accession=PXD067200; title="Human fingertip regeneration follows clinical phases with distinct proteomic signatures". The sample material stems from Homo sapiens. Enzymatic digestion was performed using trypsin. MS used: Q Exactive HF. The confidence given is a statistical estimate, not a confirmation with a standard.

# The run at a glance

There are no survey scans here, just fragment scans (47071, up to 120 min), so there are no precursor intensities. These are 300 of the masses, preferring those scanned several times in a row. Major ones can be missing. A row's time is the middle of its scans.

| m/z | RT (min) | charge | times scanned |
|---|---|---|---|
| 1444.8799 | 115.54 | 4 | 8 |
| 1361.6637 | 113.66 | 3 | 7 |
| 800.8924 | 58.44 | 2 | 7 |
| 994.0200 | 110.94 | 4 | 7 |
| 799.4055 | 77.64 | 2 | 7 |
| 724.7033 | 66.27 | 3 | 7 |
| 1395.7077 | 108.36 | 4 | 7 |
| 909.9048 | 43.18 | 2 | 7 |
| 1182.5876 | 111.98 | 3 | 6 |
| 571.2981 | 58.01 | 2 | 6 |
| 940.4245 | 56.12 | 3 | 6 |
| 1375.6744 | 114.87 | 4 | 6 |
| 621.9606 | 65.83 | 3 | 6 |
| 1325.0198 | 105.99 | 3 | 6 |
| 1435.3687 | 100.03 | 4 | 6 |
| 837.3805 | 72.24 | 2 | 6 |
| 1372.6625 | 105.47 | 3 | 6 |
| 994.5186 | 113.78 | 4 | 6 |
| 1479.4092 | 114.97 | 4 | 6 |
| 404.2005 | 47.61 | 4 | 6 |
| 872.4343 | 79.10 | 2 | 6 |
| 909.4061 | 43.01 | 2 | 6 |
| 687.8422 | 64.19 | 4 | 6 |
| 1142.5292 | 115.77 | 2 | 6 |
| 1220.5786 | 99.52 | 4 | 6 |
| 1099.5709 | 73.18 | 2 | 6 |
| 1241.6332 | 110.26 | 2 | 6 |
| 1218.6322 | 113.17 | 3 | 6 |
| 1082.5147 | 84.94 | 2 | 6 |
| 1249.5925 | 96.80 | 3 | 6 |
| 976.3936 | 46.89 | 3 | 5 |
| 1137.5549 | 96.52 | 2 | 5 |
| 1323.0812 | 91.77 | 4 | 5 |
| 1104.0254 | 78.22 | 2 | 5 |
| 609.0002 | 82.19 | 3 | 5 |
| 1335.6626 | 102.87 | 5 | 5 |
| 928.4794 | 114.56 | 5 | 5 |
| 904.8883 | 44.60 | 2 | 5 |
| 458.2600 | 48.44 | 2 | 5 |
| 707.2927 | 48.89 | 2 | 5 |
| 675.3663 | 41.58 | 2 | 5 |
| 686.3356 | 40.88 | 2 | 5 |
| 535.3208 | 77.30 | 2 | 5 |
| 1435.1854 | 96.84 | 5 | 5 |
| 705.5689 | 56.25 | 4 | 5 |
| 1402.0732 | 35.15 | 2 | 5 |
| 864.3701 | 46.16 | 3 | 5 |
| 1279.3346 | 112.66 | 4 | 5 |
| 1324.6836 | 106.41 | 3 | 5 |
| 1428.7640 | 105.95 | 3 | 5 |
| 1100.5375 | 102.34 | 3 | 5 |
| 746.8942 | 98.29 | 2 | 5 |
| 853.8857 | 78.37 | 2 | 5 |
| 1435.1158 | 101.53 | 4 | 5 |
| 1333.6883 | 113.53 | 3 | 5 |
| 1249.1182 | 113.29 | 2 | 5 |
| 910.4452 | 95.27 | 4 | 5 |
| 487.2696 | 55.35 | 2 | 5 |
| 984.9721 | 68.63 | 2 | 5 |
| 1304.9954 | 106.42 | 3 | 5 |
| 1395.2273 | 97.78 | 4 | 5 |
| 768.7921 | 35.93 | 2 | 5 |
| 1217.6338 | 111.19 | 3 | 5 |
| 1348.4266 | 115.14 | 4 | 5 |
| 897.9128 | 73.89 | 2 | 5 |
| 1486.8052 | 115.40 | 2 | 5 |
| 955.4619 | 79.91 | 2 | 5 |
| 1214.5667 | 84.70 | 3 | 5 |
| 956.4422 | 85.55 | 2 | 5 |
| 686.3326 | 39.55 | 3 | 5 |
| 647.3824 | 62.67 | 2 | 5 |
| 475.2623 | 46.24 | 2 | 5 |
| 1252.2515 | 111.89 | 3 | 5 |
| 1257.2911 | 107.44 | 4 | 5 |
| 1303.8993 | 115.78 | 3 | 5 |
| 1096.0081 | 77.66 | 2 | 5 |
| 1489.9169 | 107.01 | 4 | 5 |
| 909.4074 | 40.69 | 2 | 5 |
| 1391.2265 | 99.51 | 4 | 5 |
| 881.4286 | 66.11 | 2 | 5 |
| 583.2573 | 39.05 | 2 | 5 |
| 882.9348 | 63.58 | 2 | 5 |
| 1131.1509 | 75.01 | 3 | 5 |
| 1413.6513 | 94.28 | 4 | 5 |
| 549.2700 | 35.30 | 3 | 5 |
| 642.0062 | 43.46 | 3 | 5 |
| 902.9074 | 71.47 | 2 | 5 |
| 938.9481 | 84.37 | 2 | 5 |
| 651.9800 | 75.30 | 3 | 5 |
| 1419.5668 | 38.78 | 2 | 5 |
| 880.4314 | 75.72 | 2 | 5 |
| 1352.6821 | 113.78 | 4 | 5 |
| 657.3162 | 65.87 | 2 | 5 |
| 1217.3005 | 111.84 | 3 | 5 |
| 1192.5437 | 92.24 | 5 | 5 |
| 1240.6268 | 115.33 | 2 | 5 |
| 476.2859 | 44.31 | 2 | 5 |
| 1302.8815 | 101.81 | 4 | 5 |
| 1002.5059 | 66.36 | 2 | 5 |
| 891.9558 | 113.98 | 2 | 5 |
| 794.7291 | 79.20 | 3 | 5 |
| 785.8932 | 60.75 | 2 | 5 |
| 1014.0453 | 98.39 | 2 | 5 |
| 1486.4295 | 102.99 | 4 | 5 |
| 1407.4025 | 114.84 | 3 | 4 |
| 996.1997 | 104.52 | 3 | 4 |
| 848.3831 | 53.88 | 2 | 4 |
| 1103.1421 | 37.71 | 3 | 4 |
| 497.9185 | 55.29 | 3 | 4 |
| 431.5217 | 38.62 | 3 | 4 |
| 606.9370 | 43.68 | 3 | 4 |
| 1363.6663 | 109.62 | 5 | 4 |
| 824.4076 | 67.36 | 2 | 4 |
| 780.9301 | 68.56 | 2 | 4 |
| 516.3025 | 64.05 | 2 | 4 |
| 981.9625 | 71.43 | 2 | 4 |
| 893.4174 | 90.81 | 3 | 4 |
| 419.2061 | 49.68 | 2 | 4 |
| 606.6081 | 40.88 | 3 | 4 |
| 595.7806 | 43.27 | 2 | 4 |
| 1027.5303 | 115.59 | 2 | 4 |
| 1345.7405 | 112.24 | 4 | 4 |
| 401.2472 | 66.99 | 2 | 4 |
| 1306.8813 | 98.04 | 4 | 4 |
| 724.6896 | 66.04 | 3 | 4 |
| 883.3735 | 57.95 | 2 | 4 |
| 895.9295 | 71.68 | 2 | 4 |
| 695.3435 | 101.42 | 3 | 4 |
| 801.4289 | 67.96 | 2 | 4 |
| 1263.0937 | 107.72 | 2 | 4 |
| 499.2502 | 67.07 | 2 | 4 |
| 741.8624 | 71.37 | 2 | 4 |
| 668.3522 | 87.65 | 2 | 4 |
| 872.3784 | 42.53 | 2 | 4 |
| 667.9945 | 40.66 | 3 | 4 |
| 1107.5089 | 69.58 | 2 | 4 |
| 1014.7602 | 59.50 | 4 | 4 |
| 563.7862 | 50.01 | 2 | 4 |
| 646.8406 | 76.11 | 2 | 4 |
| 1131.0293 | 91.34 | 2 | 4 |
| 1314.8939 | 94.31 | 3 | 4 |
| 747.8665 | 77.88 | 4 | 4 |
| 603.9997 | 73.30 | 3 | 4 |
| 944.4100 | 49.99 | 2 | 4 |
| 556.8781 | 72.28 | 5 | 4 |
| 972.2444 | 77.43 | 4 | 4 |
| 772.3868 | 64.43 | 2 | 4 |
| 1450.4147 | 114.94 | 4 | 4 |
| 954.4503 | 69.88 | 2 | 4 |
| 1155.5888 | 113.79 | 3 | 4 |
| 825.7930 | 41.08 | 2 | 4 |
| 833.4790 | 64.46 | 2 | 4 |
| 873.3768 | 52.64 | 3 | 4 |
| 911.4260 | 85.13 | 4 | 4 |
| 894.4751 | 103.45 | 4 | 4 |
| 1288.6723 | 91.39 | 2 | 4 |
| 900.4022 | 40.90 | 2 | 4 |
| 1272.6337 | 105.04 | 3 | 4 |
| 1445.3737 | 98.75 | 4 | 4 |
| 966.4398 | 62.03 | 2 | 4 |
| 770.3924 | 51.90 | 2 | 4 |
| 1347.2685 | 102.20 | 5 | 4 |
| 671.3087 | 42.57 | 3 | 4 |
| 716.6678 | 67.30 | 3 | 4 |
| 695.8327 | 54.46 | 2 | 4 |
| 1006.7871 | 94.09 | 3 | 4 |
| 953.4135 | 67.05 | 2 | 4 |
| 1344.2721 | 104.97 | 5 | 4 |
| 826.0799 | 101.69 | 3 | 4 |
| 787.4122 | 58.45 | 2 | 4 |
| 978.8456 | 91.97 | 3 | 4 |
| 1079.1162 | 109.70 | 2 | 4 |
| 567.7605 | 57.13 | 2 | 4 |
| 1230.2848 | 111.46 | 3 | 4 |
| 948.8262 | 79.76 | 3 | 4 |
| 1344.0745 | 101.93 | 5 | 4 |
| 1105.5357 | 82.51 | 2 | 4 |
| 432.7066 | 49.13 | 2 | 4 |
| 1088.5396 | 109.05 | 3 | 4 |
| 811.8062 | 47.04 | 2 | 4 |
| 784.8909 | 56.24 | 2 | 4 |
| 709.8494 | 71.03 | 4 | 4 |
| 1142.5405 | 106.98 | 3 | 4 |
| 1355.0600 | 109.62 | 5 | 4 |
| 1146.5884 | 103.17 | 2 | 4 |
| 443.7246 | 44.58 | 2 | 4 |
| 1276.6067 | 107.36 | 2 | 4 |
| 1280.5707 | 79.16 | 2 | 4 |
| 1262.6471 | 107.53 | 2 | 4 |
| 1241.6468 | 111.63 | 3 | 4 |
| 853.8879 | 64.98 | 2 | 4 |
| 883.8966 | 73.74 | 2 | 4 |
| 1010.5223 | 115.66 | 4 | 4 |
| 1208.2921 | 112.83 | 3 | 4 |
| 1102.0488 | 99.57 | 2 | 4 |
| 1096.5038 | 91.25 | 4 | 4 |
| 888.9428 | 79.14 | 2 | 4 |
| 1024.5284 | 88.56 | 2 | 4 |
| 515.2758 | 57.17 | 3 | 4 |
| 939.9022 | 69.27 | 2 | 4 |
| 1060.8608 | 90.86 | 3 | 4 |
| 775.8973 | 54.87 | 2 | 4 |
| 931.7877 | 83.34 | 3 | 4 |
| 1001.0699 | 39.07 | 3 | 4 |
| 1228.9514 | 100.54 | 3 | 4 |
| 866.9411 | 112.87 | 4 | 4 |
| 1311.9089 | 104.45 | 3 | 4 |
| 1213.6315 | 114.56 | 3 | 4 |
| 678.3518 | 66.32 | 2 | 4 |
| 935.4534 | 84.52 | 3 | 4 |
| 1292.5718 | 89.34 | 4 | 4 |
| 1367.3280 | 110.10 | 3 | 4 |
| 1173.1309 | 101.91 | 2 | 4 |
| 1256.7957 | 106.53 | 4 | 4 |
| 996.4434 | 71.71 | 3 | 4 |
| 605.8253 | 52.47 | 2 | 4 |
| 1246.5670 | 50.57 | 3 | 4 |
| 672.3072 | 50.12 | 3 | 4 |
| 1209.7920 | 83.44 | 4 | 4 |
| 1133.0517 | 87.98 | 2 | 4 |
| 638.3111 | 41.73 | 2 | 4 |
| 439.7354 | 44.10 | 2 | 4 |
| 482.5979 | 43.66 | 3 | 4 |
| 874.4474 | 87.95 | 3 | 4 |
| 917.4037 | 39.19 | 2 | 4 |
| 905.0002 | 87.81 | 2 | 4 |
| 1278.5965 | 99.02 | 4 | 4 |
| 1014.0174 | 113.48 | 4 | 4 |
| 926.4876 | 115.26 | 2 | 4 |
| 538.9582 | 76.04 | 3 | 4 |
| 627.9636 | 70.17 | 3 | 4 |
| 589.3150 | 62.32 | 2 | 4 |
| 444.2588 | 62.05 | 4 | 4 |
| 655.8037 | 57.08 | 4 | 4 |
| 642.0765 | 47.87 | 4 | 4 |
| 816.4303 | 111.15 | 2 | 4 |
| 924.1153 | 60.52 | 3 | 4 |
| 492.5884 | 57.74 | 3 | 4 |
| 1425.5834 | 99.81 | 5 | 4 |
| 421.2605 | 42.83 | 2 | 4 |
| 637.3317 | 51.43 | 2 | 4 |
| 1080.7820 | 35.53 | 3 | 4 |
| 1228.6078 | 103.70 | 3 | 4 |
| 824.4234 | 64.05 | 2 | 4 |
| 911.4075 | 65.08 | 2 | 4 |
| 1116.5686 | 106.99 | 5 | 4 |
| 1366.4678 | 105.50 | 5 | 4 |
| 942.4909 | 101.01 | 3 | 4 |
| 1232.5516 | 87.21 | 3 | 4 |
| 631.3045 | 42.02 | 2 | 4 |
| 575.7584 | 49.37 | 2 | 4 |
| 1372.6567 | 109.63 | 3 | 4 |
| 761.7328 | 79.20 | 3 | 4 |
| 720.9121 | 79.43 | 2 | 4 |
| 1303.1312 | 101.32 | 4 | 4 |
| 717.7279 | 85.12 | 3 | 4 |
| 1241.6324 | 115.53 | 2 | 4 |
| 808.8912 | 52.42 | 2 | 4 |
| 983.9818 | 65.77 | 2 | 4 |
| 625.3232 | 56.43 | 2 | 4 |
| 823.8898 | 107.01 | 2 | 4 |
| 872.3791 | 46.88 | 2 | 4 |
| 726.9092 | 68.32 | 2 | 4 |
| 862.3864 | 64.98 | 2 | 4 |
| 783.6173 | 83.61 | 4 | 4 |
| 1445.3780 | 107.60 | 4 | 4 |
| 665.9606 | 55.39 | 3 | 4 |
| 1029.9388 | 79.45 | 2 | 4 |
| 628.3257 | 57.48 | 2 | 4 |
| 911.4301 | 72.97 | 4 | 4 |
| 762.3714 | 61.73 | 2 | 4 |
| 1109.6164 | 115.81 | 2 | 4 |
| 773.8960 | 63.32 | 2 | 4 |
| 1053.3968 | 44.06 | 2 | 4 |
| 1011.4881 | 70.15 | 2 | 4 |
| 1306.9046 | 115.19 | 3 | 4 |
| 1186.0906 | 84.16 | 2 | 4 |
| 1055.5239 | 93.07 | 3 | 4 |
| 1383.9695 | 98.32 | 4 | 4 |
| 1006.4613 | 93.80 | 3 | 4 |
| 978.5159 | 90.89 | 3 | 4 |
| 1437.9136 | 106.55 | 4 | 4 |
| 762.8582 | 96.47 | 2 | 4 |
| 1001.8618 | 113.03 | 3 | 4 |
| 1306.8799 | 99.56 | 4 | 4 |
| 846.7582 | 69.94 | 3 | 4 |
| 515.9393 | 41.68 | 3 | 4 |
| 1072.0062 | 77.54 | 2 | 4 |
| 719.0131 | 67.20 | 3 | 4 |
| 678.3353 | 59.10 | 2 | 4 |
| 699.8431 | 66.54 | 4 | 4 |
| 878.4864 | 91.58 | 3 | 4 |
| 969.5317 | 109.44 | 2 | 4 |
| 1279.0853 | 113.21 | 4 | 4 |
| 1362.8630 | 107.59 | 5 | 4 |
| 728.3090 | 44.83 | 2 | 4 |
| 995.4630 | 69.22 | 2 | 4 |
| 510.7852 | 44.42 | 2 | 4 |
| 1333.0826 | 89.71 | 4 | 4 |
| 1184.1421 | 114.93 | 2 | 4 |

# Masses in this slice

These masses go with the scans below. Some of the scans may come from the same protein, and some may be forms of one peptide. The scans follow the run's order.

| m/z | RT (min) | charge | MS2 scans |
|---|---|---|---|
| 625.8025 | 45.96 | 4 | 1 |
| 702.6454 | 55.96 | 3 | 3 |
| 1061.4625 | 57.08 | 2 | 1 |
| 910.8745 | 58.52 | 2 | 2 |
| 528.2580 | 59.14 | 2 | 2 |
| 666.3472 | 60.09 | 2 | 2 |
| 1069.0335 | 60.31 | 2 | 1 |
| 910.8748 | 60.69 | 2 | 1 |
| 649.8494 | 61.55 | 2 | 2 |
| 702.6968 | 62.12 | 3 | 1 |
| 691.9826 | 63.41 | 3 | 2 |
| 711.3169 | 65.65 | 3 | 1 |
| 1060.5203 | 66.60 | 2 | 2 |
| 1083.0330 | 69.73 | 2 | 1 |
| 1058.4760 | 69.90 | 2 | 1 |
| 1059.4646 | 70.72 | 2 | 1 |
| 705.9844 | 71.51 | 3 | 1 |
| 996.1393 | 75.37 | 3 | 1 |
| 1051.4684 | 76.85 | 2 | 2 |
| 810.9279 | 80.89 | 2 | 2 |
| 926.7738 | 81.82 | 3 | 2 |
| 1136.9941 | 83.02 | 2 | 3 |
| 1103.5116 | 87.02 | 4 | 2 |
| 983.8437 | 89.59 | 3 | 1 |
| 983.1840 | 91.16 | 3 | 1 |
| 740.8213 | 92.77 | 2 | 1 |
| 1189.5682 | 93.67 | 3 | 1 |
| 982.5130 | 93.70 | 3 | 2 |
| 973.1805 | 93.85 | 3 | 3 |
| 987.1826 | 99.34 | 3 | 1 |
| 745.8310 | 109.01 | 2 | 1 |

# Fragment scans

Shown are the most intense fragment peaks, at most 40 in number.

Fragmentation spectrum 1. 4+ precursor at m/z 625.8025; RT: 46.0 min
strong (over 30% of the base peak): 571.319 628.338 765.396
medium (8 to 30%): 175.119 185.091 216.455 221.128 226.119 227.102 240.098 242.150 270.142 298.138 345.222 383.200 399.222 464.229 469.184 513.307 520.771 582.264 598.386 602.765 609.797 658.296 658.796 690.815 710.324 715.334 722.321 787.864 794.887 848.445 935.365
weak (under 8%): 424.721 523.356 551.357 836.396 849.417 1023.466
Peak assignments: 175.119 (y1); 345.222 (y3); 571.319 (y5); 628.338 (y6); 765.396 (y7); 383.200 (y7++); 602.765 (y10++); 464.229 (b7++); 520.771 (b8++); 794.887 (b12++); 1023.466 (y9-H2O); 658.296 (y11-NH3++); 722.321 (y12-NH3++); 609.797 (precursor-CH4SO++++); 226.119 (int. PQ); 227.102 (int. PE); 242.150 (int. QL); 658.796 (y11-NH3++ iso1)
Best hit: KPK(cam)MC(cam)PQLQQYEM(ox)HGPEGLR (15%); alternatively K(cam)PKMC(cam)PQLQQYEM(ox)HGPEGLR (15%); alternatively (cam)-KPKMC(cam)PQLQQYEM(ox)HGPEGLR (5%)
Same sequence; the site is what is uncertain.
Source protein: Alpha-2-macroglobulin (A2M, P01023), if the peptide is right

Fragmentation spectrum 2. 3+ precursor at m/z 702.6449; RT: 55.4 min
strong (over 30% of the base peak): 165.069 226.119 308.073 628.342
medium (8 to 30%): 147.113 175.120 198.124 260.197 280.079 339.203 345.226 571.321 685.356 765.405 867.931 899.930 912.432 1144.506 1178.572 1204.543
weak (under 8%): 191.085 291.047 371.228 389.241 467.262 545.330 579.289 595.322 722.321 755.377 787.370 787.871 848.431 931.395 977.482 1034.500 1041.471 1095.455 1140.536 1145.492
Peak assignments: 175.120 (y1); 345.226 (y3); 571.321 (y5); 628.342 (y6); 765.405 (y7); 912.432 (y8); 1041.471 (y9); 1204.543 (y10); 787.370 (y13++); 899.930 (y15++); 308.073 (b2); 977.482 (y9-CH4SO); 722.321 (y12-NH3++); 755.377 (y13-CH4SO++); 867.931 (y15-CH4SO++); 280.079 (a2); 339.203 (int. PQL); 467.262 (int. PQLQ); 595.322 (int. PQLQQ); 787.871 (y13++ iso1)
Best hit: M(ox)C(cam)PQLQQYEM(ox)HGPEGLR (99%)
Source protein: Alpha-2-macroglobulin (A2M, P01023)

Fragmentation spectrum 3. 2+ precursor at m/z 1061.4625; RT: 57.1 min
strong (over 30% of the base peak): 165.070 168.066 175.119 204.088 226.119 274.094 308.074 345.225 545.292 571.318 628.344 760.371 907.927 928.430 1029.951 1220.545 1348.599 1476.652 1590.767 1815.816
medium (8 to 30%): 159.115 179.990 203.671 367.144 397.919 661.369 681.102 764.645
Against scan 2, this peptide measures about 16.00 Da heavier. Shared peaks include scan 2's b2, y1, y3, y5 and y6. Shifted by that mass, divided by the ion's charge: that scan's y8 to 928.430, y10 to 1220.545, y15++ to 907.927.
Peak assignments: 175.119 (y1); 345.225 (y3); 571.318 (y5); 628.344 (y6); 928.430 (y8); 1220.545 (y10); 1348.599 (y11); 1476.652 (y12); 907.927 (y15++); 308.074 (b2); 226.119 (int. PQ)
Best hit: M(ox)C(cam)PQLQQYEM(diox)HGPEGLR (90%)
Source protein: Alpha-2-macroglobulin (A2M, P01023)

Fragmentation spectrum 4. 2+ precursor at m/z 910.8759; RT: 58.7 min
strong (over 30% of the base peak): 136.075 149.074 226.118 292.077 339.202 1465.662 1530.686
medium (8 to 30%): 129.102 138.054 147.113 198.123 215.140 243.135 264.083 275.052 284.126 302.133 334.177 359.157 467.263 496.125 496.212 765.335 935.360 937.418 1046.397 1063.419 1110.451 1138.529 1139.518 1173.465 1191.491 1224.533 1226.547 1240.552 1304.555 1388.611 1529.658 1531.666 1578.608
Peak assignments: 302.133 (y3); 359.157 (y4); 496.212 (y5); 935.360 (y8); 1063.419 (y9); 1191.491 (y10); 1304.555 (y11); 1529.658 (y13); 765.335 (y13++); 292.077 (b2); 284.126 (y3-H2O); 1046.397 (y9-NH3); 1173.465 (y10-H2O); 1240.552 (y11-CH4SO); 1465.662 (y13-CH4SO); 264.083 (a2); 339.202 (int. PQL); 467.263 (int. PQLQ); 136.075 (imm. Y)
Best hit: MC(cam)PQLQQYEM(ox)HGPEG (99%)
Source protein: Alpha-2-macroglobulin (A2M, P01023)

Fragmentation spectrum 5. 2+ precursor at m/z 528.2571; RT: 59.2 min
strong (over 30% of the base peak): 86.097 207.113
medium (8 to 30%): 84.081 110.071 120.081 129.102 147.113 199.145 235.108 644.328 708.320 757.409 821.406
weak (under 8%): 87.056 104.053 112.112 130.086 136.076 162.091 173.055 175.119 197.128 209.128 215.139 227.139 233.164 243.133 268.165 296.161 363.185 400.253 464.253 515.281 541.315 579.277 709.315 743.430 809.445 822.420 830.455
Peak assignments: 147.113 (y1); 464.253 (y4); 579.277 (y5); 708.320 (y6); 821.406 (y7); 235.108 (b2); 129.102 (y1-H2O); 130.086 (y1-NH3); 400.253 (y4-CH4SO); 515.281 (y5-CH4SO); 757.409 (y7-CH4SO); 207.113 (a2); 215.139 (int. LE-CO); 243.133 (int. LE); 84.081 (imm. K-NH3); 86.097 (imm. L/I); 104.053 (imm. M); 120.081 (imm. F)
Best hit: SFLEDM(ox)GLK (99%)
Source protein: Alpha-2-macroglobulin (A2M, P01023)

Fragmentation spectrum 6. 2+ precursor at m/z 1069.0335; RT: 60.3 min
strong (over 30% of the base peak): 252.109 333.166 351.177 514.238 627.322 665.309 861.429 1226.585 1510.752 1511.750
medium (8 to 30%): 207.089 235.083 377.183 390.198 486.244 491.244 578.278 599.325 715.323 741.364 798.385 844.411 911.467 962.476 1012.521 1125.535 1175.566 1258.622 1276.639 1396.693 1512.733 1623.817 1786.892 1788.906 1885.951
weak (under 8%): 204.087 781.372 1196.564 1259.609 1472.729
Peak assignments: 390.198 (y3); 491.244 (y4); 578.278 (y5); 665.309 (y6); 861.429 (y8); 962.476 (y9); 1125.535 (y10); 1226.585 (y11); 1396.693 (y13); 1510.752 (y14); 1623.817 (y15); 1786.892 (y16); 1885.951 (y17); 252.109 (b2); 351.177 (b3); 514.238 (b4); 627.322 (b5); 741.364 (b6); 798.385 (b7); 911.467 (b8); 1012.521 (b9); 1276.639 (b11); 844.411 (y8-NH3); 235.083 (b2-NH3); 333.166 (b3-H2O); 1258.622 (b11-H2O); 1259.609 (b11-NH3); 486.244 (a4); 599.325 (a5); 377.183 (int. NVY); 1511.750 (y14 iso1)
Best hit: HNVYINGITYTPVSSTNEK (99%)
Source protein: Alpha-2-macroglobulin (A2M, P01023)

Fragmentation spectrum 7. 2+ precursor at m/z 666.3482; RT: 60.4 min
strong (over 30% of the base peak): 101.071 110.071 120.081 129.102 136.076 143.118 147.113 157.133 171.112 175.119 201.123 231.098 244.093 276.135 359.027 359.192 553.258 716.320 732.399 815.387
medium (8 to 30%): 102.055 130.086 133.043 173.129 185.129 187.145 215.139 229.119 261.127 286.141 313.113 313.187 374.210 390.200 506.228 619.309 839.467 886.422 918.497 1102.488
Peak assignments: 231.098 (y2); 359.192 (y3); 506.228 (y4); 619.309 (y5); 732.399 (y6); 918.497 (y8); 171.112 (b2); 286.141 (b3); 143.118 (a2); 374.210 (int. LLM(ox)); 101.071 (imm. Q)
Best hit: AVDQSVLLM(ox)KPD (99%)
Source protein: Alpha-2-macroglobulin (A2M, P01023)

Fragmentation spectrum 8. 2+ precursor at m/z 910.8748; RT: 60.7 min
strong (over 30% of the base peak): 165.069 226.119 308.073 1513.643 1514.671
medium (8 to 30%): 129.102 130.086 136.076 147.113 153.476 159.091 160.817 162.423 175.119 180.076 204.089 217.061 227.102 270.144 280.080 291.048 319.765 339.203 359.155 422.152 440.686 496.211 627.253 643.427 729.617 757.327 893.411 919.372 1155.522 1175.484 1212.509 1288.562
Against scan 2, this peptide measures about 285.18 Da lighter. The peaks in common include that scan's b2. Moved by the same mass, divided by the ion's charge: that scan's y8 to 627.253 (y6 here), y10 to 919.372 (y8 here), y15++ to 757.327 (y13++ here).
Peak assignments: 359.155 (y4); 496.211 (y5); 627.253 (y6); 919.372 (y8); 1175.484 (y10); 1288.562 (y11); 757.327 (y13++); 308.073 (b2); 280.080 (a2); 339.203 (int. PQL); 136.076 (imm. Y)
Best hit: M(ox)C(cam)PQLQQYEMHGPEG (99%)
Source protein: Alpha-2-macroglobulin (A2M, P01023)

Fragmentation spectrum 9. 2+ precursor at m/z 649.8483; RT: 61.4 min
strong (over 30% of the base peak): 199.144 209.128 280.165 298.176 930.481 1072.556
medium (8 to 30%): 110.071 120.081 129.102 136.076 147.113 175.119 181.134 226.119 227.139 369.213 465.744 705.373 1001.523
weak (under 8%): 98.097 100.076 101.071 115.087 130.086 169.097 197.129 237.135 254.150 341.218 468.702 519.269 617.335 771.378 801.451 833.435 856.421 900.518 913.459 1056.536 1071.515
Peak assignments: 175.119 (y1); 519.269 (y4); 705.373 (y6); 833.435 (y7); 930.481 (y8); 465.744 (y8++); 1001.523 (y9); 1072.556 (y10); 227.139 (b2); 298.176 (b3); 369.213 (b4); 913.459 (y8-NH3); 209.128 (b2-H2O); 280.165 (b3-H2O); 98.097 (a1); 199.144 (a2); 341.218 (a4); 169.097 (int. AP); 226.119 (int. PQ); 101.071 (imm. Q)
Best hit: (+26)-VTAAPQSVC(cam)ALR (85%)
Source protein: Alpha-2-macroglobulin (A2M, P01023)

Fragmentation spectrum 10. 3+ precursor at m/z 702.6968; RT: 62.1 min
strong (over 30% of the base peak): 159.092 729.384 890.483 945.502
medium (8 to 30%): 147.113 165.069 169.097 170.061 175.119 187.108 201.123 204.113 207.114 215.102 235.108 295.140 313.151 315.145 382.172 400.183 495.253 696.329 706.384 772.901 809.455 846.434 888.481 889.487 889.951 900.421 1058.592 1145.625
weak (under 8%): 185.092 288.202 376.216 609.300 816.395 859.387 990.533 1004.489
Peak assignments: 175.119 (y1); 288.202 (y2); 945.502 (y8); 1058.592 (y9); 1145.625 (y10); 729.384 (y13++); 772.901 (y14++); 846.434 (y15++); 889.951 (y16++); 215.102 (b2); 187.108 (a2); 169.097 (int. PA); 185.092 (int. SP); 201.123 (int. LS); 207.114 (int. SF-CO); 235.108 (int. SF); 295.140 (int. PSQ-H2O); 313.151 (int. PSQ); 400.183 (int. SPSQ)
Best hit: VDLSFSPSQSLPASH(cam)AHLR (35%); alternatively VDLSFSPSQSLPASHAH(cam)LR (35%)
Same sequence; the site is what is uncertain.
Source protein: Alpha-2-macroglobulin (A2M, P01023), if the peptide is right

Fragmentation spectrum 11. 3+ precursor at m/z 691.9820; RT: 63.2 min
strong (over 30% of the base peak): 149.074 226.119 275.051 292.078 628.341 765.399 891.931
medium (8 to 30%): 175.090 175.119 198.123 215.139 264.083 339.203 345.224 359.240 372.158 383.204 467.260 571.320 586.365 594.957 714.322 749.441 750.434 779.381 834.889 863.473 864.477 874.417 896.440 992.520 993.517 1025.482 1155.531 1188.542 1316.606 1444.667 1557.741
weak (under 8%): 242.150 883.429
Relative to scan 2, this peptide measures about 31.99 Da lighter. Shared peaks include scan 2's y1, y3, y5, y6 and y7.
Peak assignments: 175.119 (y1); 345.224 (y3); 571.320 (y5); 628.341 (y6); 765.399 (y7); 383.204 (y7++); 896.440 (y8); 1025.482 (y9); 1188.542 (y10); 1316.606 (y11); 1444.667 (y12); 1557.741 (y13); 779.381 (y13++); 891.931 (y15++); 594.957 (y15+++); 292.078 (b2); 714.322 (y12-NH3++); 834.889 (y14-NH3++); 264.083 (a2); 198.123 (int. PQ-CO); 226.119 (int. PQ); 242.150 (int. QL); 339.203 (int. PQL); 467.260 (int. PQLQ)
Best hit: MC(cam)PQLQQYEMHGPEGLR (99%)
Source protein: Alpha-2-macroglobulin (A2M, P01023)
Probably mixed in: EIM(ox)ENYNIALR (2+, m/z 691.34): 359.240 (y3); 586.365 (y5); 863.473 (y7); 992.520 (y8)

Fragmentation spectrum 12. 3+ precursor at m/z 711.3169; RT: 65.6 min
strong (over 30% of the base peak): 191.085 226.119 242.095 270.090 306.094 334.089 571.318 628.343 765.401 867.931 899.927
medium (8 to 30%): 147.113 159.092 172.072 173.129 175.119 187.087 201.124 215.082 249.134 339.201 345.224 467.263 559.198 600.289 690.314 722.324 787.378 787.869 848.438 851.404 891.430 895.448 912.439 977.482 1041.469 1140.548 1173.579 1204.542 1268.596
Against scan 2, the neutral mass is about 26.02 Da heavier. Shared peaks include scan 2's y5, y6, y7, y8, y9, y10, y13++ and y15++. Moved by the same mass: that scan's b2 to 334.089.
Peak assignments: 175.119 (y1); 345.224 (y3); 571.318 (y5); 628.343 (y6); 765.401 (y7); 912.439 (y8); 1041.469 (y9); 1204.542 (y10); 787.378 (y13++); 851.404 (y14++); 899.927 (y15++); 600.289 (y15+++); 334.089 (b2); 559.198 (b4); 848.438 (y8-CH4SO); 977.482 (y9-CH4SO); 1140.548 (y10-CH4SO); 1268.596 (y11-CH4SO); 722.324 (y12-NH3++); 867.931 (y15-CH4SO++); 891.430 (y15-NH3++); 306.094 (a2); 226.119 (int. PQ); 339.201 (int. PQL); 467.263 (int. PQLQ)
Best hit: (ac)-MC(cam)PQLQQYEM(ox)HGPEGLR (85%)
Source protein: Alpha-2-macroglobulin (A2M, P01023)

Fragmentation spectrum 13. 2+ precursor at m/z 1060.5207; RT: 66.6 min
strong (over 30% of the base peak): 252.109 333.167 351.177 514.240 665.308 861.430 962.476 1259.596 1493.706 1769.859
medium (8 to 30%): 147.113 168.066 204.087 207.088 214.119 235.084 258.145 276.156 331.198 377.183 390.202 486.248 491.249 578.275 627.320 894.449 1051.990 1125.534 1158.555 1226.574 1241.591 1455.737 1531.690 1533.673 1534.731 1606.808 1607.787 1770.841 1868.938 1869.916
Against scan 6, the neutral mass is about 17.03 Da lighter. Shared peaks include scan 6's y3, y4, y5, y6, y8, y9, y10 and y11. Moved by the same mass: that scan's b8 to 894.449, b11 to 1259.596, y14 to 1493.706, y15 to 1606.808, y16 to 1769.859.
Peak assignments: 147.113 (y1); 276.156 (y2); 390.202 (y3); 491.249 (y4); 578.275 (y5); 665.308 (y6); 861.430 (y8); 962.476 (y9); 1125.534 (y10); 1226.574 (y11); 1493.706 (y14); 1606.808 (y15); 1769.859 (y16); 1868.938 (y17); 252.109 (b2); 351.177 (b3); 514.240 (b4); 627.320 (b5); 894.449 (b8); 1158.555 (b10); 1259.596 (b11); 1455.737 (b13); 258.145 (y2-H2O); 235.084 (b2-NH3); 333.167 (b3-H2O); 1241.591 (b11-H2O); 486.248 (a4); 1051.990 (precursor-NH3++); 214.119 (int. NV); 377.183 (int. NVY)
Best hit: HNVYIN(-nh3)GITYTPVSSTNEK (70%)
Source protein: Alpha-2-macroglobulin (A2M, P01023), if the peptide is right

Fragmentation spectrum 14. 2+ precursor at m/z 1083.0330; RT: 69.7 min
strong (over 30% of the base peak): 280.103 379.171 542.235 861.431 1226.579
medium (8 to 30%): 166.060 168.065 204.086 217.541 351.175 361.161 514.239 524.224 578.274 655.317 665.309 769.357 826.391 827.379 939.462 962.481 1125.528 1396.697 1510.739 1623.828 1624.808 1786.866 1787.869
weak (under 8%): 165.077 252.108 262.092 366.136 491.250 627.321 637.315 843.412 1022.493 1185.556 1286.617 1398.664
Compared with scan 6, the neutral mass is about 28.00 Da heavier. Recurring here: that scan's y8, y9, y10, y11, y13, y14, y15 and y16. Moved by the same mass: that scan's b2 to 280.103, b3 to 379.171, b4 to 542.235, b5 to 655.317, b6 to 769.357.
Peak assignments: 491.250 (y4); 578.274 (y5); 665.309 (y6); 861.431 (y8); 962.481 (y9); 1125.528 (y10); 1226.579 (y11); 1396.697 (y13); 1510.739 (y14); 1623.828 (y15); 1786.866 (y16); 166.060 (b1); 280.103 (b2); 379.171 (b3); 542.235 (b4); 655.317 (b5); 769.357 (b6); 826.391 (b7); 939.462 (b8); 843.412 (y8-H2O); 262.092 (b2-H2O); 361.161 (b3-H2O); 524.224 (b4-H2O); 637.315 (b5-H2O); 1022.493 (b9-H2O); 1185.556 (b10-H2O); 1286.617 (b11-H2O); 252.108 (a2); 351.175 (a3); 514.239 (a4); 627.321 (a5); 1787.869 (y16 iso1)
Best hit: (fo)-HNVYINGITYTPVSSTNEK (90%)
Source protein: Alpha-2-macroglobulin (A2M, P01023)

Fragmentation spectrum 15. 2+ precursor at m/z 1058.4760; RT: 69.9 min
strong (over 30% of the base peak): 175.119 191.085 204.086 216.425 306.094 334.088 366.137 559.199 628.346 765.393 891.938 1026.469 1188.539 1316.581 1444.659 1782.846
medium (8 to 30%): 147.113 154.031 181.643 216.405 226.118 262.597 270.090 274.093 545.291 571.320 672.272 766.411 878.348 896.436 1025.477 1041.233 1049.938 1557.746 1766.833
Relative to scan 2, this peptide measures about 10.02 Da heavier. The peaks in common include that scan's y1, y5, y6 and y7.
Peak assignments: 175.119 (y1); 571.320 (y5); 628.346 (y6); 765.393 (y7); 896.436 (y8); 1025.477 (y9); 1188.539 (y10); 1316.581 (y11); 1444.659 (y12); 1557.746 (y13); 1782.846 (y15); 891.938 (y15++); 334.088 (b2); 559.199 (b4); 672.272 (b5); 270.090 (b2-CH4SO); 306.094 (a2); 1026.469 (precursor-CH4SO++); 226.118 (int. PQ)
Best hit: (+26)-M(ox)C(cam)PQLQQYEMHGPEGLR (90%)
Source protein: Alpha-2-macroglobulin (A2M, P01023)

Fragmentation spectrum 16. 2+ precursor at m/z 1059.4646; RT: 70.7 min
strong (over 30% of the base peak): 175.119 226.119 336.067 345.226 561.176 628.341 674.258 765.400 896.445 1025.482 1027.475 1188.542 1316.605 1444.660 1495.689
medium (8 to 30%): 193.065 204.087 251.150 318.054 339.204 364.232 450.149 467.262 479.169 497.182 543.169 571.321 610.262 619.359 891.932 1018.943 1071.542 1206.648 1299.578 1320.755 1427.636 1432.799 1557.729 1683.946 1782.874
Compared with scan 2, this peptide measures about 12.00 Da heavier. Shared peaks include scan 2's y1, y3, y5, y6 and y7.
Peak assignments: 175.119 (y1); 345.226 (y3); 571.321 (y5); 628.341 (y6); 765.400 (y7); 896.445 (y8); 1025.482 (y9); 1188.542 (y10); 1316.605 (y11); 1444.660 (y12); 1557.729 (y13); 1782.874 (y15); 891.932 (y15++); 336.067 (b2); 561.176 (b4); 674.258 (b5); 1299.578 (y11-NH3); 1427.636 (y12-NH3); 318.054 (b2-H2O); 497.182 (b4-CH4SO); 543.169 (b4-H2O); 610.262 (b5-CH4SO); 226.119 (int. PQ); 339.204 (int. PQL); 467.262 (int. PQLQ)
Best hit: (fo)-M(ox)C(cam)PQLQQYEMHGPEGLR (90%)
Source protein: Alpha-2-macroglobulin (A2M, P01023)

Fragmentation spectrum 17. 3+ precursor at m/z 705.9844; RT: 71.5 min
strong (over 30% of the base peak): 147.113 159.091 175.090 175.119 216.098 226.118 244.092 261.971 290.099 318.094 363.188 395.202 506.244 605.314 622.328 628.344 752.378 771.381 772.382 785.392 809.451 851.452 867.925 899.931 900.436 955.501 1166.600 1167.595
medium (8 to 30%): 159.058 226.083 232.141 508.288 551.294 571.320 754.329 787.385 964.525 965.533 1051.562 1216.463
Peak assignments: 175.119 (y1); 571.320 (y5); 628.344 (y6); 899.931 (y15++); 318.094 (b2); 290.099 (a2); 900.436 (y15++ iso1)
Best hit: (+26)-MC(cam)PQLQQYEM(ox)HGPEGLR (40%)
Source protein: Alpha-2-macroglobulin (A2M, P01023), if the peptide is right

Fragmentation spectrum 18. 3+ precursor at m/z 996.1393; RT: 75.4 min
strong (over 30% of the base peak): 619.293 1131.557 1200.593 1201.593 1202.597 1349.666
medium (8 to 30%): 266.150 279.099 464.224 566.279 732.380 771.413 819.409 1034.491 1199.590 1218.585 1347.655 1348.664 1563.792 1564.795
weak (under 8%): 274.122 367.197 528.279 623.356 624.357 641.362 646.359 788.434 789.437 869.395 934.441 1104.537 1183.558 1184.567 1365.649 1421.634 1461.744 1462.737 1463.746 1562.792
Peak assignments: 619.293 (y6); 732.380 (y7); 819.409 (y8); 1034.491 (y10); 1131.557 (y11); 566.279 (y11++); 1218.585 (y12); 1365.649 (y13); 1183.558 (y22++); 279.099 (b2); 1421.634 (b12); 1184.567 (b21++); 1200.593 (y12-H2O); 1347.655 (y13-H2O); 464.224 (int. PASHA); 1348.664 (y13-H2O iso1)
Best hit: YDVENC(cam)LANKVDLSFSPSQSLPASHAH (90%)
Source protein: Alpha-2-macroglobulin (A2M, P01023)

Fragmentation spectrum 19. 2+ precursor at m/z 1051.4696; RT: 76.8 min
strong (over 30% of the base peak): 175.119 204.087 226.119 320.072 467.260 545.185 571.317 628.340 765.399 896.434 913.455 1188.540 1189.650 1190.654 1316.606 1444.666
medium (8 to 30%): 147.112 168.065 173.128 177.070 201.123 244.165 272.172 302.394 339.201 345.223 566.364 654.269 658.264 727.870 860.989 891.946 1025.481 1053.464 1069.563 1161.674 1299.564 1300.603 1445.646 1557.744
Relative to scan 16, the neutral mass is about 15.99 Da lighter. Recurring here: scan 16's y7, y8, y9, y10, y11, y12, y13 and y15++. Moved by the same mass: that scan's b2 to 320.072, b4 to 545.185, b5 to 658.264.
Peak assignments: 175.119 (y1); 345.223 (y3); 571.317 (y5); 628.340 (y6); 765.399 (y7); 896.434 (y8); 1025.481 (y9); 1188.540 (y10); 1316.606 (y11); 1444.666 (y12); 1557.744 (y13); 891.946 (y15++); 320.072 (b2); 545.185 (b4); 658.264 (b5); 1299.564 (y11-NH3); 226.119 (int. PQ); 339.201 (int. PQL); 467.260 (int. PQLQ)
Best hit: (fo)-MC(cam)PQLQQYEMHGPEGLR (85%)
Source protein: Alpha-2-macroglobulin (A2M, P01023)

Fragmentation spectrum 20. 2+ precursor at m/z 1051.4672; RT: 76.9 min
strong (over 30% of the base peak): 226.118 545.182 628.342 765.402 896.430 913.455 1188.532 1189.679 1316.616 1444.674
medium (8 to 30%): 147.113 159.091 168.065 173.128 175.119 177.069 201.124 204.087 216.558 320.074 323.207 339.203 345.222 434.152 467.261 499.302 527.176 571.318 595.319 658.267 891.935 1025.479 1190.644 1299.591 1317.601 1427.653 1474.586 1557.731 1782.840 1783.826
Same precursor as scan 19 and at about the same time. The peaks in common include that scan's y7, y8, y9, y10, y11, y12, y13 and y15++.
Peak assignments: 175.119 (y1); 345.222 (y3); 571.318 (y5); 628.342 (y6); 765.402 (y7); 896.430 (y8); 1025.479 (y9); 1188.532 (y10); 1316.616 (y11); 1444.674 (y12); 1557.731 (y13); 1782.840 (y15); 891.935 (y15++); 320.074 (b2); 545.182 (b4); 658.267 (b5); 1474.586 (b11); 1299.591 (y11-NH3); 1427.653 (y12-NH3); 527.176 (b4-H2O); 226.118 (int. PQ); 339.203 (int. PQL); 467.261 (int. PQLQ); 595.319 (int. PQLQQ)
Best hit: (fo)-MC(cam)PQLQQYEMHGPEGLR (85%)
Source protein: Alpha-2-macroglobulin (A2M, P01023)

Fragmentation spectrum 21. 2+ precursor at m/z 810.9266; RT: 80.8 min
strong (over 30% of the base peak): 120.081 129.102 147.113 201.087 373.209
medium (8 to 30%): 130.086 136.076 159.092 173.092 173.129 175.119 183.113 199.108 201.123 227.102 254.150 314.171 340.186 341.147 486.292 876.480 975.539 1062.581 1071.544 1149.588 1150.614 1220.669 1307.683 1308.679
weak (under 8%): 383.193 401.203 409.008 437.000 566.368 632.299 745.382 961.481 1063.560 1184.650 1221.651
Peak assignments: 147.113 (y1); 373.209 (y3); 486.292 (y4); 876.480 (y7); 1062.581 (y9); 1307.683 (y12); 201.087 (b2); 314.171 (b3); 401.203 (b4); 129.102 (y1-H2O); 130.086 (y1-NH3); 383.193 (b4-H2O); 173.092 (a2); 173.129 (int. LS-CO); 183.113 (int. LS-H2O); 199.108 (int. PE-CO); 201.123 (int. LS); 227.102 (int. PE); 340.186 (int. LPE); 136.076 (imm. Y); 1308.679 (y12 iso1)
Best hit: AELSASSVYNLLPEK (99%)
Source protein: Alpha-2-macroglobulin (A2M, P01023)

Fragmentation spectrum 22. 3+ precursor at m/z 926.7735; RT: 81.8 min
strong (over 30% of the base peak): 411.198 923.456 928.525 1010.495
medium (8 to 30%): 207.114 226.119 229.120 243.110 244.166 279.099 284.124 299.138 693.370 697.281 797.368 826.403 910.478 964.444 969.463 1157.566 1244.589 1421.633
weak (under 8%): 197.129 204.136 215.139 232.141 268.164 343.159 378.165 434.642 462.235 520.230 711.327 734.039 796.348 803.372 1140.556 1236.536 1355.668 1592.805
Compared with scan 18, this peptide measures about 208.10 Da lighter. Shared peaks include scan 18's b2 and b12. Moved by the same mass, divided by the ion's charge: scan 18's y6 to 411.198 (y4 here), y10 to 826.403 (y8 here), y11 to 923.456 (y9 here), y11++ to 462.235 (y9++ here), y12 to 1010.495 (y10 here).
Peak assignments: 243.110 (y2); 411.198 (y4); 826.403 (y8); 923.456 (y9); 462.235 (y9++); 1010.495 (y10); 1157.566 (y11); 1244.589 (y12); 279.099 (b2); 378.165 (b3); 1421.633 (b12); 711.327 (b12++); 229.120 (int. VE); 343.159 (int. VEN)
Best hit: YDVENC(cam)LANKVDLSFSPSQSLPASH (90%)
Source protein: Alpha-2-macroglobulin (A2M, P01023)

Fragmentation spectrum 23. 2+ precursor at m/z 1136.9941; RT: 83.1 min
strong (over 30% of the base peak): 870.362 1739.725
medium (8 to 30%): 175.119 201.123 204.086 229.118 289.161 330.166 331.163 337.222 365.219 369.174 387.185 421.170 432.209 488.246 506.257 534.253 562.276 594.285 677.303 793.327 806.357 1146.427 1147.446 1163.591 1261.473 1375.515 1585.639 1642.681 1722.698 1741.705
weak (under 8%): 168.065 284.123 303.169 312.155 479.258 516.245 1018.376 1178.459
Peak assignments: 175.119 (y1); 289.161 (y2); 562.276 (y4); 677.303 (y5); 806.357 (y6); 1018.376 (y8); 1146.427 (y9); 1261.473 (y10); 1375.515 (y11); 1585.639 (y13); 793.327 (y13++); 1642.681 (y14); 1739.725 (y15); 870.362 (y15++); 229.118 (b2); 330.166 (b3); 387.185 (b4); 534.253 (b5); 1722.698 (y15-NH3); 312.155 (b3-H2O); 369.174 (b4-H2O); 516.245 (b5-H2O); 201.123 (a2); 506.257 (a5); 365.219 (int. PGPL); 479.258 (int. PGPLN); 594.285 (int. PGPLND)
Best hit: DLTGFPGPLNDQDN(-nh3)EDC(cam)INR (70%)
Source protein: Alpha-2-macroglobulin (A2M, P01023), if the peptide is right

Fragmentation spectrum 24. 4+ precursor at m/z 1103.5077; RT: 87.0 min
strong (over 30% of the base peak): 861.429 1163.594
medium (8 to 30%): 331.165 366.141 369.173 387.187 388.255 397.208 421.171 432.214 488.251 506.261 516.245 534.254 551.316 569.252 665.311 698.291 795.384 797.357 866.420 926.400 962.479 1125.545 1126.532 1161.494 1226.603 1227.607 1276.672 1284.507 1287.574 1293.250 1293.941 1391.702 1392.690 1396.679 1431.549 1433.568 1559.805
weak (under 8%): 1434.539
Peak assignments: 665.311 (y6); 861.429 (y8); 962.479 (y9); 1125.545 (y10); 1226.603 (y11); 1396.679 (y13); 387.187 (b4); 534.254 (b5); 369.173 (b4-H2O); 516.245 (b5-H2O); 506.261 (a5); 1227.607 (y11 iso1)
Best hit: DLTGFPGPLNDQDNEDC(cam)INRHNVYIN(deam)GITYTPVSSTNEK as its M+2 isotope (30%); alternatively DLTGFPGPLNDQDNEDC(cam)INRHN(deam)VYINGITYTPVSSTNEK as its M+2 isotope (5%); alternatively DLTGFPGPLNDQDN(deam)EDC(cam)INRHNVYINGITYTPVSSTNEK as its M+2 isotope (5%); alternatively DLTGFPGPLN(deam)DQDNEDC(cam)INRHNVYINGITYTPVSSTNEK as its M+2 isotope (5%)
Source protein: Alpha-2-macroglobulin (A2M, P01023), if the peptide is right

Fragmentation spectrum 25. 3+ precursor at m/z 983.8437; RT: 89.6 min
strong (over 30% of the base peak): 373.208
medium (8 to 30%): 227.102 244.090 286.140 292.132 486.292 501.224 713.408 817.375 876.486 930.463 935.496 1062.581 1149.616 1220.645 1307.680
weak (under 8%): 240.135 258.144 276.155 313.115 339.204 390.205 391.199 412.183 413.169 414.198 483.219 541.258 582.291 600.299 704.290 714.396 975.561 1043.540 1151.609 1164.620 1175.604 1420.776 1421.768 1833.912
Relative to scan 21, this peptide measures about 1328.67 Da heavier. Shared peaks include that scan's y3, y4, y7, y9 and y12.
Peak assignments: 276.155 (y2); 373.208 (y3); 486.292 (y4); 713.408 (y6); 876.486 (y7); 975.561 (y8); 1062.581 (y9); 1149.616 (y10); 1220.645 (y11); 1307.680 (y12); 1420.776 (y13); 1175.604 (y21++); 286.140 (b3); 414.198 (b4); 501.224 (b5); 600.299 (b6); 483.219 (b5-H2O); 582.291 (b6-H2O); 258.144 (a3); 227.102 (int. PE); 244.090 (int. DQ); 292.132 (int. M(diox)K); 390.205 (int. LLM(diox)); 391.199 (int. YNL); 413.169 (int. PDAE); 1421.768 (y13 iso1)
Best hit: AVDQSVLLM(diox)KPDAELSASSVYNLLPEK (80%)
Source protein: Alpha-2-macroglobulin (A2M, P01023), if the peptide is right

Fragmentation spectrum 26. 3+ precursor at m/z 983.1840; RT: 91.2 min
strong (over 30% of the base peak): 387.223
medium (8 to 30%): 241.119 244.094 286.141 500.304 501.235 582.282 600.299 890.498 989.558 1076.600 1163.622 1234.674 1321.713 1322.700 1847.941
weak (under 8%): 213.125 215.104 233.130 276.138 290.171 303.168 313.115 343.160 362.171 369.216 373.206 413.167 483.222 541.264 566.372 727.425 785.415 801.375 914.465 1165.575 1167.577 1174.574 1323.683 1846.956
Peak assignments: 290.171 (y2); 387.223 (y3); 500.304 (y4); 727.425 (y6); 890.498 (y7); 989.558 (y8); 1076.600 (y9); 1163.622 (y10); 1234.674 (y11); 1321.713 (y12); 1846.956 (y17); 286.141 (b3); 501.235 (b5); 600.299 (b6); 369.216 (y3-H2O); 1322.700 (y24-H2O++); 483.222 (b5-H2O); 582.282 (b6-H2O); 213.125 (int. PE(me)-CO); 215.104 (int. VD); 241.119 (int. PE(me)); 244.094 (int. DQ); 276.138 (int. M(ox)K); 343.160 (int. VDQ); 413.167 (int. PDAE)
Best hit: AVDQSVLLM(ox)KPDAELSASSVYNLLPE(me)K (85%)
Source protein: Alpha-2-macroglobulin (A2M, P01023)

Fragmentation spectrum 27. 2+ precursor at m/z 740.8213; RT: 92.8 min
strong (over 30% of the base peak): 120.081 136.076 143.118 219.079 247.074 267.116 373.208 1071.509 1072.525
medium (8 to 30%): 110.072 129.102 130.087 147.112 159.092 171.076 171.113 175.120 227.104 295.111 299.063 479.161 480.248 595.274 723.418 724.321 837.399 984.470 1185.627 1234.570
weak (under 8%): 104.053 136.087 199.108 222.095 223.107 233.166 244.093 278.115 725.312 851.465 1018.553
Peak assignments: 147.112 (y1); 480.248 (y4); 595.274 (y5); 724.321 (y6); 837.399 (y7); 984.470 (y8); 1071.509 (y9); 1234.570 (y10); 247.074 (b2); 129.102 (y1-H2O); 130.087 (y1-NH3); 479.161 (b4-H2O); 219.079 (a2); 143.118 (int. GL-CO); 171.113 (int. GL); 267.116 (int. MY-CO); 295.111 (int. MY); 104.053 (imm. M); 120.081 (imm. F); 136.076 (imm. Y)
Best hit: DMYSFLEDM(diox)GLK (85%)
Source protein: Alpha-2-macroglobulin (A2M, P01023)

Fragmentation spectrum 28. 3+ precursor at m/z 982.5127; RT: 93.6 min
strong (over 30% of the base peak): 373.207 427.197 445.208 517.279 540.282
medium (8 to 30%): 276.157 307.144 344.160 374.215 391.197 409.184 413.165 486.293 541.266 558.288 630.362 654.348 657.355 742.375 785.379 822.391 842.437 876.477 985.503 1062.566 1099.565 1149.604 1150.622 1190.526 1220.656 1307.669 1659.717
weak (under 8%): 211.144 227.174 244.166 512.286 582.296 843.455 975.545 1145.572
Peak assignments: none made
Best hit: unidentified

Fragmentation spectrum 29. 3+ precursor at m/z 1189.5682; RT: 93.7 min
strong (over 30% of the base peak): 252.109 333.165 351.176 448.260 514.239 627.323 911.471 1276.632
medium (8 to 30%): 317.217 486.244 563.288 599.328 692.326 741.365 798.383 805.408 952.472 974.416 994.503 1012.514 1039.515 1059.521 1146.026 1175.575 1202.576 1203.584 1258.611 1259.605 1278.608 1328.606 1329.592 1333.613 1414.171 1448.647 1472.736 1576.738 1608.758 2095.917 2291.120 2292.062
Against scan 6, the neutral mass is about 1429.63 Da heavier. The peaks in common include that scan's b3, b4, b5, b6, b7, b8, b9 and b11.
Peak assignments: 317.217 (y3); 448.260 (y4); 563.288 (y5); 692.326 (y6); 805.408 (y7); 952.472 (y8); 1039.515 (y9); 1202.576 (y10); 1333.613 (y11); 1448.647 (y12); 1576.738 (y13); 1146.026 (y20++); 1328.606 (y23++); 1608.758 (y28++); 252.109 (b2); 351.176 (b3); 514.239 (b4); 627.323 (b5); 741.365 (b6); 798.383 (b7); 911.471 (b8); 1012.514 (b9); 1175.575 (b10); 1276.632 (b11); 1472.736 (b13); 333.165 (b3-H2O); 994.503 (b9-H2O); 1258.611 (b11-H2O); 1259.605 (b11-NH3); 486.244 (a4); 599.328 (a5); 1203.584 (y10 iso1)
Best hit: HNVYINGITYTPVSSTNEKDMYSFLEDMGLK (99%)
Source protein: Alpha-2-macroglobulin (A2M, P01023)

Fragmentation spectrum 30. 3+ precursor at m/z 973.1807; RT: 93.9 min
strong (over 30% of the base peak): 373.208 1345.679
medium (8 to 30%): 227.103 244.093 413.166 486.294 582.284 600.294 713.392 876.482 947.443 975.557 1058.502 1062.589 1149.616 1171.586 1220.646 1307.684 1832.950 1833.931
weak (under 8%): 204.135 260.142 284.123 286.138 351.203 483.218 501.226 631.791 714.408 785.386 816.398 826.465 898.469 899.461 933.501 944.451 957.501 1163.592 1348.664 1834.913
Against scan 21, the neutral mass is about 1296.68 Da heavier. The peaks in common include that scan's y3, y4, y7, y9 and y12.
Peak assignments: 373.208 (y3); 486.294 (y4); 876.482 (y7); 975.557 (y8); 1062.589 (y9); 1149.616 (y10); 1220.646 (y11); 1307.684 (y12); 1832.950 (y17); 286.138 (b3); 501.226 (b5); 600.294 (b6); 713.392 (b7); 826.465 (b8); 957.501 (b9); 483.218 (b5-H2O); 582.284 (b6-H2O); 227.103 (int. PE); 244.093 (int. DQ); 260.142 (int. MK); 284.123 (int. PDA); 413.166 (int. PDAE)
Best hit: AVDQSVLLMKPDAELSASSVYNLLPEK (99%)
Source protein: Alpha-2-macroglobulin (A2M, P01023)

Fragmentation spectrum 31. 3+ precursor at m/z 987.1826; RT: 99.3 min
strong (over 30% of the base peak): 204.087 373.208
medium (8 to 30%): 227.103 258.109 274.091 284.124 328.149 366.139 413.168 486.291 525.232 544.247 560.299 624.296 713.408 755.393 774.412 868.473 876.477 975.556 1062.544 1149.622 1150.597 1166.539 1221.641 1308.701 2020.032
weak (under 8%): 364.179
Peak assignments: 373.208 (y3); 486.291 (y4); 713.408 (y6); 876.477 (y7); 975.556 (y8); 1149.622 (y10); 328.149 (b3); 755.393 (b7); 868.473 (b8); 1150.597 (y21-H2O++); 525.232 (b5-H2O); 624.296 (b6-H2O); 227.103 (int. PE); 284.124 (int. PDA); 413.168 (int. PDAE)
Best hit: (ac)-AVDQSVLLMKPDAELSASSVYNLLPEK (40%)
Source protein: Alpha-2-macroglobulin (A2M, P01023), if the peptide is right

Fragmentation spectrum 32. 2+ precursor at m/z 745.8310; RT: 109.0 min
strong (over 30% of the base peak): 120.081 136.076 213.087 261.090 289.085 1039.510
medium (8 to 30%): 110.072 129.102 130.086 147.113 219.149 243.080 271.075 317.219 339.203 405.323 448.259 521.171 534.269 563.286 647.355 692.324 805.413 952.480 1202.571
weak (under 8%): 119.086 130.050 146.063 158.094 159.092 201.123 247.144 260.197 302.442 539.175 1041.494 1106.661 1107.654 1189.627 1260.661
Compared with scan 29, the neutral mass is about 2076.04 Da lighter. Shared peaks include that scan's y3, y4, y5, y6, y7, y8, y9 and y10.
Peak assignments: 147.113 (y1); 260.197 (y2); 317.219 (y3); 448.259 (y4); 563.286 (y5); 692.324 (y6); 805.413 (y7); 952.480 (y8); 1039.510 (y9); 1202.571 (y10); 289.085 (b2); 539.175 (b4); 129.102 (y1-H2O); 130.086 (y1-NH3); 271.075 (b2-H2O); 521.171 (b4-H2O); 130.050 (a1); 261.090 (a2); 120.081 (imm. F); 136.076 (imm. Y)
Best hit: (ac)-DMYSFLEDMGLK (65%)
Source protein: Alpha-2-macroglobulin (A2M, P01023), if the peptide is right

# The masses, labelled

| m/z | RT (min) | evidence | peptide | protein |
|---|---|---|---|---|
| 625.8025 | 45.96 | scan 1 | KPK(cam)MC(cam)PQLQQYEM(ox)HGPEGLR (only a guess) | A2M, if the peptide is right |
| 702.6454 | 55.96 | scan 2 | M(ox)C(cam)PQLQQYEM(ox)HGPEGLR | A2M |
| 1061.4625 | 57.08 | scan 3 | M(ox)C(cam)PQLQQYEM(diox)HGPEGLR | A2M |
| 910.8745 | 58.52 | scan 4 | MC(cam)PQLQQYEM(ox)HGPEG | A2M |
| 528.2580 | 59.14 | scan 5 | SFLEDM(ox)GLK | A2M |
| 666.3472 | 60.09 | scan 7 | AVDQSVLLM(ox)KPD | A2M |
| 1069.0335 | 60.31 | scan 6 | HNVYINGITYTPVSSTNEK | A2M |
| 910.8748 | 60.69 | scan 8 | M(ox)C(cam)PQLQQYEMHGPEG | A2M |
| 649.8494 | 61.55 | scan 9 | (+26)-VTAAPQSVC(cam)ALR | A2M |
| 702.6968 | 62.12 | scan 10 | VDLSFSPSQSLPASH(cam)AHLR (only a guess) | A2M, if the peptide is right |
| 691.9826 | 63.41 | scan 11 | MC(cam)PQLQQYEMHGPEGLR | A2M |
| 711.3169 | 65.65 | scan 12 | (ac)-MC(cam)PQLQQYEM(ox)HGPEGLR | A2M |
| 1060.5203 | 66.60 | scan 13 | HNVYIN(-nh3)GITYTPVSSTNEK (uncertain) | A2M, if the peptide is right |
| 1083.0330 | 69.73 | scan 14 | (fo)-HNVYINGITYTPVSSTNEK | A2M |
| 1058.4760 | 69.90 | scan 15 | (+26)-M(ox)C(cam)PQLQQYEMHGPEGLR | A2M |
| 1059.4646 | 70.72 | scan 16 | (fo)-M(ox)C(cam)PQLQQYEMHGPEGLR | A2M |
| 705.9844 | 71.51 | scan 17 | (+26)-MC(cam)PQLQQYEM(ox)HGPEGLR (only a guess) | A2M, if the peptide is right |
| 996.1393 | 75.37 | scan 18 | YDVENC(cam)LANKVDLSFSPSQSLPASHAH | A2M |
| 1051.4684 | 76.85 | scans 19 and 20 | (fo)-MC(cam)PQLQQYEMHGPEGLR | A2M |
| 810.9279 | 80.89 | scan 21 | AELSASSVYNLLPEK | A2M |
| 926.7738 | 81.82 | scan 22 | YDVENC(cam)LANKVDLSFSPSQSLPASH | A2M |
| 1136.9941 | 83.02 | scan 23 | DLTGFPGPLNDQDN(-nh3)EDC(cam)INR (uncertain) | A2M, if the peptide is right |
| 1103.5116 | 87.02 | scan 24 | DLTGFPGPLNDQDNEDC(cam)INRHNVYIN(deam)GITYTPVSSTNEK as its M+2 isotope (only a guess) | A2M, if the peptide is right |
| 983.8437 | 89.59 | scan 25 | AVDQSVLLM(diox)KPDAELSASSVYNLLPEK (uncertain) | A2M, if the peptide is right |
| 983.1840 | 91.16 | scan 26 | AVDQSVLLM(ox)KPDAELSASSVYNLLPE(me)K | A2M |
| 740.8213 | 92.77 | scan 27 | DMYSFLEDM(diox)GLK | A2M |
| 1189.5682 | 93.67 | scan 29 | HNVYINGITYTPVSSTNEKDMYSFLEDMGLK | A2M |
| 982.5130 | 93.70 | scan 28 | unlabelled | - |
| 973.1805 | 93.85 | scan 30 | AVDQSVLLMKPDAELSASSVYNLLPEK | A2M |
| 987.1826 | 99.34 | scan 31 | (ac)-AVDQSVLLMKPDAELSASSVYNLLPEK (only a guess) | A2M, if the peptide is right |
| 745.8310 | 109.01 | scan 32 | (ac)-DMYSFLEDMGLK (uncertain) | A2M, if the peptide is right |

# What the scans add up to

- Scans 2, 3, 4, 5, 6, 7, 8, 9, 11, 12, 14, 15, 16, 18, 19, 20, 21, 22, 26, 27, 29 and 30: 12 peptides of Alpha-2-macroglobulin (A2M, P01023). These scans cover residues 558-584, 587-625, 646-676 and 688-704 of its 1474 residues. Scans 1, 10, 13, 17, 23, 24, 25, 31 and 32 may belong here too.